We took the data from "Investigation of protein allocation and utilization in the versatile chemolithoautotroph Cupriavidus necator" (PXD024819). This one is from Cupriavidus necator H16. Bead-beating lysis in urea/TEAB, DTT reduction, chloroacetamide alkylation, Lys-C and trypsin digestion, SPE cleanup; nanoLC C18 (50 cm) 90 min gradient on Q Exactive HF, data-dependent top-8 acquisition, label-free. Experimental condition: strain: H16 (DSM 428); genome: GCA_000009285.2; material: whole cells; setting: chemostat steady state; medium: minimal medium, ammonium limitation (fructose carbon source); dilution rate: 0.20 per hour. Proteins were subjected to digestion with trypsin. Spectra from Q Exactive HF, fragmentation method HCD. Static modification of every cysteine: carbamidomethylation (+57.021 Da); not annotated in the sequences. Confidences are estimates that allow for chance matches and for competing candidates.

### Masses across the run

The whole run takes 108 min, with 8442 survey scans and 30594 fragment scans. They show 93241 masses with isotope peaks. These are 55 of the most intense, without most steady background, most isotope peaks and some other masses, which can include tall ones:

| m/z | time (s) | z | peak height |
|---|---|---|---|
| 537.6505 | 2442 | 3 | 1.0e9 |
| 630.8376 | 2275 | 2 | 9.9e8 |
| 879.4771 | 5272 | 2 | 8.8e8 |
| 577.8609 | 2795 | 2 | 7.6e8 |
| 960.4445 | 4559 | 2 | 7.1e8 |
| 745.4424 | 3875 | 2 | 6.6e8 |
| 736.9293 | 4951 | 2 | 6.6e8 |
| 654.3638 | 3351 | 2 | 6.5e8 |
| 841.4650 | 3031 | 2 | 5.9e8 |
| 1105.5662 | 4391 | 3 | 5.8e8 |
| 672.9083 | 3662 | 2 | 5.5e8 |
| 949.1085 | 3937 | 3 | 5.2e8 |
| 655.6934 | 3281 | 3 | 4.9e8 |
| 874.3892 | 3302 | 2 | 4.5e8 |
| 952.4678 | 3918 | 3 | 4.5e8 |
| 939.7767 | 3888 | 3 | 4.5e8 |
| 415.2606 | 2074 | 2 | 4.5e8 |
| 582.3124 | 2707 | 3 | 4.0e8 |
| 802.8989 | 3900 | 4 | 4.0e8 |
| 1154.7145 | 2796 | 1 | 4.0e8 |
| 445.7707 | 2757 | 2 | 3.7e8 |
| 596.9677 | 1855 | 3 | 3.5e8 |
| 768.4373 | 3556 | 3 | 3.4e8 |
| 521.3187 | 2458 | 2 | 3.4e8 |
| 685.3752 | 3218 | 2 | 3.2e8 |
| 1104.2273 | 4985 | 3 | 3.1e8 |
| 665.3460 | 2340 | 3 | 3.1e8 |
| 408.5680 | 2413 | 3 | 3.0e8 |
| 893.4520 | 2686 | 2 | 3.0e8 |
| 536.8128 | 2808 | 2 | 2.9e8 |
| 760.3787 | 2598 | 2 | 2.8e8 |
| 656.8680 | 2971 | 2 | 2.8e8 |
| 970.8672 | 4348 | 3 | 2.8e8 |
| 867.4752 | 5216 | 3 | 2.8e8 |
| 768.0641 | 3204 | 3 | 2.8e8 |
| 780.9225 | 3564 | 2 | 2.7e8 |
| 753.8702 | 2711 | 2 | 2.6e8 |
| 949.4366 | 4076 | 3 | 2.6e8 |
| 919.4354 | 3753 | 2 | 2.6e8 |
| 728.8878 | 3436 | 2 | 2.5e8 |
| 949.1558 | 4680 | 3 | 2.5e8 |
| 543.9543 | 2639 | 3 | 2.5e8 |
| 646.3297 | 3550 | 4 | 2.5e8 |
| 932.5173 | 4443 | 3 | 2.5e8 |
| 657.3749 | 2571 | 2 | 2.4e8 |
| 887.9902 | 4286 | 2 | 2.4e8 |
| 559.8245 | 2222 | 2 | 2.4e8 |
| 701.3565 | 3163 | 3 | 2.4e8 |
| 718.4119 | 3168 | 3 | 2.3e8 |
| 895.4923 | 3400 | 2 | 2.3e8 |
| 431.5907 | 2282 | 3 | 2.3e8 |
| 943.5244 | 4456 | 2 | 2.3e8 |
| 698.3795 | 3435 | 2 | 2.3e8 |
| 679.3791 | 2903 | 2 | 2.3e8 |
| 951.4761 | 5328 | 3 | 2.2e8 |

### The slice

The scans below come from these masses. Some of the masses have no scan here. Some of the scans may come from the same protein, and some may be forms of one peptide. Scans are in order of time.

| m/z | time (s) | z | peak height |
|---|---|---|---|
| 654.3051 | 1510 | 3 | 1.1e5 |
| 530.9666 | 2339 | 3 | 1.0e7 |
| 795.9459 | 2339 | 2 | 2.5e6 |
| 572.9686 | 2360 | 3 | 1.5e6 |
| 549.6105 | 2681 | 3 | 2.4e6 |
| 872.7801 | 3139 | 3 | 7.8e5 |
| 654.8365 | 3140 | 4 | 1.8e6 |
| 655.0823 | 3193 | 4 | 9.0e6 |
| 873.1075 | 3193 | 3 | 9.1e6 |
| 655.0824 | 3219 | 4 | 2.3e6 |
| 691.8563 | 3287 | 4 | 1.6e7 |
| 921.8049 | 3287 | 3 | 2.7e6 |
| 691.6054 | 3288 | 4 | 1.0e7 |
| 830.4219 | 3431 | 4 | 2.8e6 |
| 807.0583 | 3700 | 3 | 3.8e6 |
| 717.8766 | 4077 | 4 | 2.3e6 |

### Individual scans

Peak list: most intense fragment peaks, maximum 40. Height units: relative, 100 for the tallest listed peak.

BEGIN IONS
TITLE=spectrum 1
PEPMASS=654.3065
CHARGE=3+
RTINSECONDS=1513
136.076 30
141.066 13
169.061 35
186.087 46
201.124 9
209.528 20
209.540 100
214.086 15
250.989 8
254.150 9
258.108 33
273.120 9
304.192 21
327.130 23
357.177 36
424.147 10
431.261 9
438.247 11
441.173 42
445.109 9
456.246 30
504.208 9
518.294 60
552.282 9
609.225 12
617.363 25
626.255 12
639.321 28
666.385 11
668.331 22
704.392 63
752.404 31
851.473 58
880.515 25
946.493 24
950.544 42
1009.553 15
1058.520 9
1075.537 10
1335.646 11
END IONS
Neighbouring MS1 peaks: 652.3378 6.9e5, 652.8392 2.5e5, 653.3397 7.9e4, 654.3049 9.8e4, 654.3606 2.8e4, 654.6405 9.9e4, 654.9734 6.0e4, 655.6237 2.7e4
Peaks accounted for: y4 431.261 | y5 518.294 | y6 617.363 | y7 704.392 | y9 946.493 | y10 1075.537 | y12 1335.646 | y12^2+ 668.331 | b2 186.087 | b6 626.255 | y10-NH3 1058.520 | b2-NH3 169.061 | b6-NH3 609.225 | int. SGQ 273.120 | int. PND 327.130 | int. NPND 441.173 | int. NPYE 504.208 | Y immonium 136.076
Likeliest peptide: ANPNDNPYENQSVSGQVK (prob. 90%)
Source protein: TonB-dependent receptor (E6A55_15150, A0AAE5ZFL4)

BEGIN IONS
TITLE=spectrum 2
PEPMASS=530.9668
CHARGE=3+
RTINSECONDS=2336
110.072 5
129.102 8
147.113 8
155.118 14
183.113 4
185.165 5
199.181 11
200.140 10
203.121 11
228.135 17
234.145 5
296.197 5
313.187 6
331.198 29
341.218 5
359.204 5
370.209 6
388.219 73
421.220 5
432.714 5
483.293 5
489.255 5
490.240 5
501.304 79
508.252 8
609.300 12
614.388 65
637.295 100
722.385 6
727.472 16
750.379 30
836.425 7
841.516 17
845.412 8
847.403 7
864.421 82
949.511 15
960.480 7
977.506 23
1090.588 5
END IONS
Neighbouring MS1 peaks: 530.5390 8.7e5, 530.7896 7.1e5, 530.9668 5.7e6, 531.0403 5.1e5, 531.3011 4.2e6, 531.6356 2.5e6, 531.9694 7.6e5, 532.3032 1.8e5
Peaks accounted for: y1 147.113 | y2 234.145 | y3 331.198 | y4 388.219 | y5 501.304 | y6 614.388 | y7 727.472 | y8 841.516 | b3 421.220 | b4 508.252 | b5 637.295 | b6 750.379 | b7 864.421 | b7^2+ 432.714 | b8 977.506 | b8^2+ 489.255 | b9 1090.588 | y1-H2O 129.102 | y3-H2O 313.187 | y4-H2O 370.209 | y5-H2O 483.293 | b4-H2O 490.240 | b7-NH3 847.403 | b8-NH3 960.480 | a5 609.300 | a6 722.385 | a7 836.425 | a8 949.511 | int. IN-CO 200.140 | int. IN 228.135 | int. INI 341.218
Likeliest peptide: RYTSEINIIIGPSK (prob. 99%)
Source protein: Glutamate dehydrogenase (gdhA1, Q0KEF0)

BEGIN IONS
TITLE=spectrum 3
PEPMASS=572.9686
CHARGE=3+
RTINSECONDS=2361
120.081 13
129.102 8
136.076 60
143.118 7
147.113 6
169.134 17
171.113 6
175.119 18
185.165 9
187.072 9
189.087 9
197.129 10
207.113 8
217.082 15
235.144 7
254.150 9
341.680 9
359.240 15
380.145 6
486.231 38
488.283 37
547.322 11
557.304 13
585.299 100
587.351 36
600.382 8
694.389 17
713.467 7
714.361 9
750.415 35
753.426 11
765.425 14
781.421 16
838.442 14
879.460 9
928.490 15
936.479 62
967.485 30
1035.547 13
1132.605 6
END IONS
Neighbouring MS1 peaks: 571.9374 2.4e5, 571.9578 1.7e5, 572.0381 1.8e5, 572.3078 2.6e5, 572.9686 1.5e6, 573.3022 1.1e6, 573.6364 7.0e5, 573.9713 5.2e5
Peaks accounted for: y1 175.119 | y3 359.240 | y4 488.283 | y5 587.351 | y6 750.415 | y7 879.460 | y8 936.479 | y9 1035.547 | y10 1132.605 | b4 486.231 | b5 585.299 | b6^2+ 341.680 | b7 781.421 | b8 838.442 | b9 967.485 | a5 557.304 | a7 753.426 | int. VP-CO 169.134 | int. GE 187.072 | int. VP 197.129 | int. PVG 254.150 | Y immonium 136.076
Likeliest peptide: RAEEVPVGEYVELAR (prob. 99%)
Source protein: Ribosomal RNA small subunit methyltransferase A (rsmA, Q0KEA7)

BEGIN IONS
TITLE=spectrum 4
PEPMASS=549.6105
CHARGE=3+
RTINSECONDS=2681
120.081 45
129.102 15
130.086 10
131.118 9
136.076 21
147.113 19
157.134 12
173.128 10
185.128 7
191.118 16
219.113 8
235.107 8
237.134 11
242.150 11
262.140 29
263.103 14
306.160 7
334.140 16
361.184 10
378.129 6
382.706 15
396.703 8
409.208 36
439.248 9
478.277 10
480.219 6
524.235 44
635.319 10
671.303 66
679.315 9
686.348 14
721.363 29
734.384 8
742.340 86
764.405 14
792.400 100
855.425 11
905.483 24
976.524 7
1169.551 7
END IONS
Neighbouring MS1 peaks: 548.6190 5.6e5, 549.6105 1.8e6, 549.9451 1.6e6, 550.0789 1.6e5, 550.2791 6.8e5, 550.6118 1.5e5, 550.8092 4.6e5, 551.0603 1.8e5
Peaks accounted for: y1 147.113 | y2 262.140 | y3 409.208 | y4 524.235 | y5 671.303 | y6 742.340 | y7 855.425 | y11 1169.551 | b2 242.150 | b4 478.277 | b7 721.363 | b7^2+ 361.184 | b8 792.400 | b8^2+ 396.703 | b9 905.483 | b10 976.524 | y1-H2O 129.102 | y1-NH3 130.086 | a8 764.405 | int. AL-CO 157.134 | int. AL 185.128 | int. AF-CO 191.118 | int. AF 219.113 | int. FD-CO 235.107 | int. VH 237.134 | int. FD 263.103 | int. AFD 334.140 | int. DFD 378.129 | F immonium 120.081
Likeliest peptide: LQVHAGDALAFDFDK (prob. 99%)
Source protein: Ribosomal RNA small subunit methyltransferase A (rsmA, Q0KEA7)

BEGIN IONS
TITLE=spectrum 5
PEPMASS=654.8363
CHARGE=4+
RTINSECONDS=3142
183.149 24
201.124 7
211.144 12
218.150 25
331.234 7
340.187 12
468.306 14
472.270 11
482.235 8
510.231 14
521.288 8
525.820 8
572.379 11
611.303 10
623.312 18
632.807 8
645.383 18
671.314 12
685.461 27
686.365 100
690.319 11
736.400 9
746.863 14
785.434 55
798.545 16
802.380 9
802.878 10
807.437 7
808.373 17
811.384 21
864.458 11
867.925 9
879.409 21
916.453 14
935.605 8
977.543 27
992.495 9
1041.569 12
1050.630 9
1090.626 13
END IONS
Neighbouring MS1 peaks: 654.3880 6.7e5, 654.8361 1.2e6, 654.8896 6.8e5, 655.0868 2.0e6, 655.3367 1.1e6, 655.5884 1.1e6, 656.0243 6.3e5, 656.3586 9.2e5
Peaks accounted for: y5 671.314 | y6 808.373 | y7 879.409 | y8 992.495 | y11^2+ 632.807 | y12^2+ 690.319 | y13^2+ 746.863 | y14^2+ 811.384 | y15^2+ 867.925 | y16^2+ 916.453 | y16^3+ 611.303 | b4 472.270 | b6 686.365 | b7 785.434 | y14-H2O^2+ 802.380 | y14-NH3^2+ 802.878 | int. PI-CO 183.149 | int. PI 211.144 | int. PIE 340.187
Likeliest peptide: RAMIVDVPIELDNGTIAHFEGYR (prob. 99%)
Source protein: Glutamate dehydrogenase (gdhA1, Q0KEF0)
Apparently also in the isolation window: GSIDHILAGLIAK (2+, m/z 654.39): y2 218.150 | y3 331.234 | b5 510.231 | y6 572.379 | b6 623.312 | y7 685.461 | b7 736.400 | y8 798.545 | b8 807.437 | b9 864.458 | y9 935.605 | b10 977.543 | y10 1050.630 | b11 1090.626

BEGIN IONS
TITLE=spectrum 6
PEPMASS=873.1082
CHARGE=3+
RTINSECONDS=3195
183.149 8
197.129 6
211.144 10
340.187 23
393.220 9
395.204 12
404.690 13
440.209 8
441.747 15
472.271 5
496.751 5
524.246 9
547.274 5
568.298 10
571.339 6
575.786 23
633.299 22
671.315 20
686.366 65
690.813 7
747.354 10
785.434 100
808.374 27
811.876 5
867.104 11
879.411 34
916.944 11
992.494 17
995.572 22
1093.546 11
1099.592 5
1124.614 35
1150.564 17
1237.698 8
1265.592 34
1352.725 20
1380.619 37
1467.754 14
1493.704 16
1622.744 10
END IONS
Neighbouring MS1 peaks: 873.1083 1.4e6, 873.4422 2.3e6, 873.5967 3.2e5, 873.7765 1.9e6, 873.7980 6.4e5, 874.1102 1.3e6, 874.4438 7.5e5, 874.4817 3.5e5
Compared with scan 5, this peptide measures about 0.99 Da heavier. Recurring here: scan 5's b4, b6, b7, y5, y6, y7 and y8. Shifted by that mass, divided by the ion's charge: scan 5's y11^2+ to 633.299, y12^2+ to 690.813, y13^2+ to 747.354, y14^2+ to 811.876, y16^2+ to 916.944.
Peaks accounted for: y3 395.204 | y4 524.246 | y5 671.315 | y6 808.374 | y6^2+ 404.690 | y7 879.411 | y7^2+ 440.209 | y8 992.494 | y8^2+ 496.751 | y9 1093.546 | y9^2+ 547.274 | y10 1150.564 | y10^2+ 575.786 | y11 1265.592 | y11^2+ 633.299 | y12 1380.619 | y12^2+ 690.813 | y13 1493.704 | y13^2+ 747.354 | y14 1622.744 | y14^2+ 811.876 | y16^2+ 916.944 | b4 472.271 | b5 571.339 | b6 686.366 | b7 785.434 | b7^2+ 393.220 | b8^2+ 441.747 | b9 995.572 | b10 1124.614 | b11 1237.698 | b12 1352.725 | b13 1467.754 | precursor-H2O^3+ 867.104 | int. PI-CO 183.149 | int. VP 197.129 | int. PI 211.144 | int. PIE 340.187 | int. PIELD 568.298
Likeliest peptide: RAMIVDVPIELDN[Deamidated]GTIAHFEGYR (prob. 99%)
Source protein: Glutamate dehydrogenase (gdhA1, Q0KEF0)

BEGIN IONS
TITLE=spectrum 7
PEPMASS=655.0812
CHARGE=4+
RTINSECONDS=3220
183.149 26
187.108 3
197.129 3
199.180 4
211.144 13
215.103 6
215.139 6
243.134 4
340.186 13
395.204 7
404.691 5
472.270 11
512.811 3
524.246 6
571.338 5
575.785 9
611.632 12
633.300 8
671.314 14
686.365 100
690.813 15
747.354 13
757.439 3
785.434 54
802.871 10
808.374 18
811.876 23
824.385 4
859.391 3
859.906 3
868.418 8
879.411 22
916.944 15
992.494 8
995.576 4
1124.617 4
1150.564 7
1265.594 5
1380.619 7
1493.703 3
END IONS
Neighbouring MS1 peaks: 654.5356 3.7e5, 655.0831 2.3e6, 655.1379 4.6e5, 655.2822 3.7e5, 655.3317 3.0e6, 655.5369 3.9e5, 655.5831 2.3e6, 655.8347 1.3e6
Same neutral mass as scan 6, in a different charge state and at about the same time. Recurring here: scan 6's y11, y11^2+, y12, y12^2+, y13, y13^2+, y14^2+ and y16^2+.
Peaks accounted for: y3 395.204 | y4 524.246 | y5 671.314 | y6 808.374 | y6^2+ 404.691 | y7 879.411 | y8 992.494 | y10 1150.564 | y10^2+ 575.785 | y11 1265.594 | y11^2+ 633.300 | y12 1380.619 | y12^2+ 690.813 | y13 1493.703 | y13^2+ 747.354 | y14^2+ 811.876 | y15^2+ 868.418 | y16^2+ 916.944 | y16^3+ 611.632 | b4 472.270 | b5 571.338 | b6 686.365 | b7 785.434 | b9 995.576 | b10 1124.617 | y14-H2O^2+ 802.871 | y15-NH3^2+ 859.906 | a7 757.439 | int. PI-CO 183.149 | int. VD-CO 187.108 | int. VP 197.129 | int. PI 211.144 | int. VD 215.103 | int. TI 215.139 | int. IE 243.134 | int. PIE 340.186
Likeliest peptide: RAMIVDVPIELDN[Deamidated]GTIAHFEGYR (prob. 99%)
Source protein: Glutamate dehydrogenase (gdhA1, Q0KEF0)

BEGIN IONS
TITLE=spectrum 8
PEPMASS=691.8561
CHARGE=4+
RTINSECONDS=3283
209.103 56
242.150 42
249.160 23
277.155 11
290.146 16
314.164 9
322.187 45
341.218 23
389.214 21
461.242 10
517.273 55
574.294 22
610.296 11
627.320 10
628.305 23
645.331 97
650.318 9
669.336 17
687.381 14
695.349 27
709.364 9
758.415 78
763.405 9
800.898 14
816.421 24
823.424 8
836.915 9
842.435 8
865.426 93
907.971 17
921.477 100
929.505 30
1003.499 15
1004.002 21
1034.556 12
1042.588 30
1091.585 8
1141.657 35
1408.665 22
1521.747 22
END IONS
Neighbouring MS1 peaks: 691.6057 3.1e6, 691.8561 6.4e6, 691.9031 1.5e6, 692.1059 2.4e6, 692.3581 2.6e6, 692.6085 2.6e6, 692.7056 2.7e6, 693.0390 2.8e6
Peaks accounted for: y2 290.146 | y3 389.214 | y4 517.273 | y5 645.331 | y6 758.415 | y7 921.477 | y7^2+ 461.242 | y8 1034.556 | y9 1091.585 | b2 209.103 | b3 322.187 | b6 669.336 | b11^2+ 610.296 | b13^2+ 695.349 | b15^2+ 836.915 | b16^2+ 865.426 | b18^2+ 1003.499 | y5-H2O 627.320 | y5-NH3 628.305 | y5-H2O^2+ 314.164 | int. LQ 242.150 | int. YL-CO 249.160 | int. YL 277.155 | b18^2+ iso1 1004.002
Likeliest peptide: HALPSYLNADHLGPWGIYLQQVDR selected as M+1 (prob. 99%)
Source protein: Glutamate dehydrogenase (gdhA1, Q0KEF0)

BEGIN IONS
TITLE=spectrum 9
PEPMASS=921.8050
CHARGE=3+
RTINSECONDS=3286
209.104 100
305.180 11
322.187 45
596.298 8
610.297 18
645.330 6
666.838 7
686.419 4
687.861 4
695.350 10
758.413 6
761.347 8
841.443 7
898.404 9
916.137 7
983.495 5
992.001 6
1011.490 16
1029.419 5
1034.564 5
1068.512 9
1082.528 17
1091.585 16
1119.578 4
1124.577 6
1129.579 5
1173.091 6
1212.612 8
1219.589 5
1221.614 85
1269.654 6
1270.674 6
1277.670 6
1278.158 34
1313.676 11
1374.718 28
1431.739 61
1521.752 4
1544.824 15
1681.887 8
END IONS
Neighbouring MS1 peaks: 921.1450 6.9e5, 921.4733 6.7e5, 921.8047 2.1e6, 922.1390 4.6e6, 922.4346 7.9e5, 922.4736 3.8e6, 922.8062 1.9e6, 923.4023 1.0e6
Peaks accounted for: y5 645.330 | y6 758.413 | y8 1034.564 | y9 1091.585 | y10 1277.670 | y11 1374.718 | y11^2+ 687.861 | y12 1431.739 | y13 1544.824 | y14 1681.887 | y14^2+ 841.443 | y19^2+ 1129.579 | y20^2+ 1173.091 | y21^2+ 1221.614 | y22^2+ 1278.158 | y23^2+ 1313.676 | b2 209.104 | b3 322.187 | b10 1082.528 | b11 1219.589 | b11^2+ 610.297 | b12^2+ 666.838 | b13^2+ 695.350 | y21-H2O^2+ 1212.612 | y22-NH3^2+ 1269.654 | precursor-NH3^3+ 916.137
Likeliest peptide: HALPSYLNADHLGPWGIYLQQVDR (prob. 98%)
Source protein: Glutamate dehydrogenase (gdhA1, Q0KEF0)

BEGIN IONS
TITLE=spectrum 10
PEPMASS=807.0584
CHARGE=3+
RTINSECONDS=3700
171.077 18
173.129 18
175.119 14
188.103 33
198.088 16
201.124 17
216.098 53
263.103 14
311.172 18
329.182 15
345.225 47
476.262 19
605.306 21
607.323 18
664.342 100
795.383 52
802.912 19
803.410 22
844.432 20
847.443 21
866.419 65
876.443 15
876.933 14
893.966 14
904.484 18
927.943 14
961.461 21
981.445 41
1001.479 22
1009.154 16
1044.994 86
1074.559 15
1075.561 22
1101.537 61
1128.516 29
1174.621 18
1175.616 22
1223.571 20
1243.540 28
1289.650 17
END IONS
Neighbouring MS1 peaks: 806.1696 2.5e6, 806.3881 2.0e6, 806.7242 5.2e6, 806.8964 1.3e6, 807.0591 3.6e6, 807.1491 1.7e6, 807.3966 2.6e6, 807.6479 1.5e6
Peaks accounted for: y1 175.119 | y3 345.225 | y5 607.323 | y6 664.342 | y7 795.383 | y8 866.419 | y9 981.445 | y10 1128.516 | y11 1243.540 | y16^2+ 927.943 | y17^2+ 1001.479 | y18^2+ 1044.994 | y19^2+ 1101.537 | b2 216.098 | b3 329.182 | b9 1075.561 | b10 1174.621 | b11 1289.650 | b2-H2O 198.088 | b3-H2O 311.172 | a2 188.103 | int. LS-CO 173.129 | int. LS 201.124 | int. DF 263.103 | b10 iso1 1175.616
Likeliest peptide: NTLSFLRDQVDFDAMGFDLGR selected as M+2 (prob. 99%)
Source protein: Ribosomal RNA small subunit methyltransferase A (rsmA, Q0KEA7)

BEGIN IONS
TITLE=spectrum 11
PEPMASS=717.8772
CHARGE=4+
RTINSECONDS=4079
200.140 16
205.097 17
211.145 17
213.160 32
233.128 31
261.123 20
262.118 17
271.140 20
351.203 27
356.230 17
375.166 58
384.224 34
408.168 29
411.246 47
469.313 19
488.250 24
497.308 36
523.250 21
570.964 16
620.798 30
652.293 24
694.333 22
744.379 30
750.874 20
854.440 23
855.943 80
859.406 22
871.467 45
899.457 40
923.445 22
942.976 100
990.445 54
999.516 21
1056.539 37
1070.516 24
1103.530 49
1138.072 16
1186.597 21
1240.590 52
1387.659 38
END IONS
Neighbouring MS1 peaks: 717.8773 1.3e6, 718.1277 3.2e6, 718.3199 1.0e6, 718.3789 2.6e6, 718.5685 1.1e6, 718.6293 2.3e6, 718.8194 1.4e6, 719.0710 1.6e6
Peaks accounted for: y3 411.246 | y6 744.379 | y7 859.406 | y8 990.445 | y9 1103.530 | y10 1240.590 | y10^2+ 620.798 | y11 1387.659 | y11^2+ 694.333 | y12^2+ 750.874 | y14^2+ 855.943 | y14^3+ 570.964 | y15^2+ 899.457 | y16^2+ 942.976 | y17^2+ 999.516 | y18^2+ 1056.539 | y19^2+ 1138.072 | y20^2+ 1186.597 | b2 213.160 | b4 384.224 | b5 497.308 | b8 871.467 | b8-NH3 854.440 | a4 356.230 | a5 469.313 | int. LP 211.145 | int. PY-CO 233.128 | int. PY 261.123 | int. VGN 271.140 | int. PYN 375.166 | int. NLPY 488.250
Likeliest peptide: IVGNLPYNISSPLLFHLMDFADHVR (prob. 99%)
Source protein: Ribosomal RNA small subunit methyltransferase A (rsmA, Q0KEA7)

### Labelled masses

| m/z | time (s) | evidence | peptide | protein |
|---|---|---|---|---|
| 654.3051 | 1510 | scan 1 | ANPNDNPYENQSVSGQVK | TonB-dependent receptor (A0AAE5ZFL4) |
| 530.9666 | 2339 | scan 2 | RYTSEINIIIGPSK | gdhA1 |
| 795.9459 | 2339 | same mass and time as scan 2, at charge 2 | RYTSEINIIIGPSK | gdhA1 |
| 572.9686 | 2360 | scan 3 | RAEEVPVGEYVELAR | rsmA |
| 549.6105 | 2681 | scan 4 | LQVHAGDALAFDFDK | rsmA |
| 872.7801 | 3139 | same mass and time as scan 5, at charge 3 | RAMIVDVPIELDNGTIAHFEGYR | gdhA1 |
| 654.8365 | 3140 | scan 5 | RAMIVDVPIELDNGTIAHFEGYR | gdhA1 |
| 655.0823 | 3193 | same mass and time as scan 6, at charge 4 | RAMIVDVPIELDN[Deamidated]GTIAHFEGYR | gdhA1 |
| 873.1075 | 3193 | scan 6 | RAMIVDVPIELDN[Deamidated]GTIAHFEGYR | gdhA1 |
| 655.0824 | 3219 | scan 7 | RAMIVDVPIELDN[Deamidated]GTIAHFEGYR | gdhA1 |
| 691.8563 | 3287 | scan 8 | HALPSYLNADHLGPWGIYLQQVDR selected as M+1 | gdhA1 |
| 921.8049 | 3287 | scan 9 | HALPSYLNADHLGPWGIYLQQVDR | gdhA1 |
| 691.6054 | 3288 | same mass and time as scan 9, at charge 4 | HALPSYLNADHLGPWGIYLQQVDR | gdhA1 |
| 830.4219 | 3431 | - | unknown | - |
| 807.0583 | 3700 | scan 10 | NTLSFLRDQVDFDAMGFDLGR selected as M+2 | rsmA |
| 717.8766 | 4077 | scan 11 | IVGNLPYNISSPLLFHLMDFADHVR | rsmA |

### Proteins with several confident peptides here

- Scans 2, 5, 6, 7, 8 and 9: 3 peptides of Glutamate dehydrogenase (gdhA1, Q0KEF0). These scans cover residues 14-37, 57-79 and 147-160 of its 435 residues.
- Scans 3, 4, 10 and 11: 4 peptides of Ribosomal RNA small subunit methyltransferase A (rsmA, Q0KEA7). These scans cover residues 83-97, 107-131 and 231-266 of its 280 residues.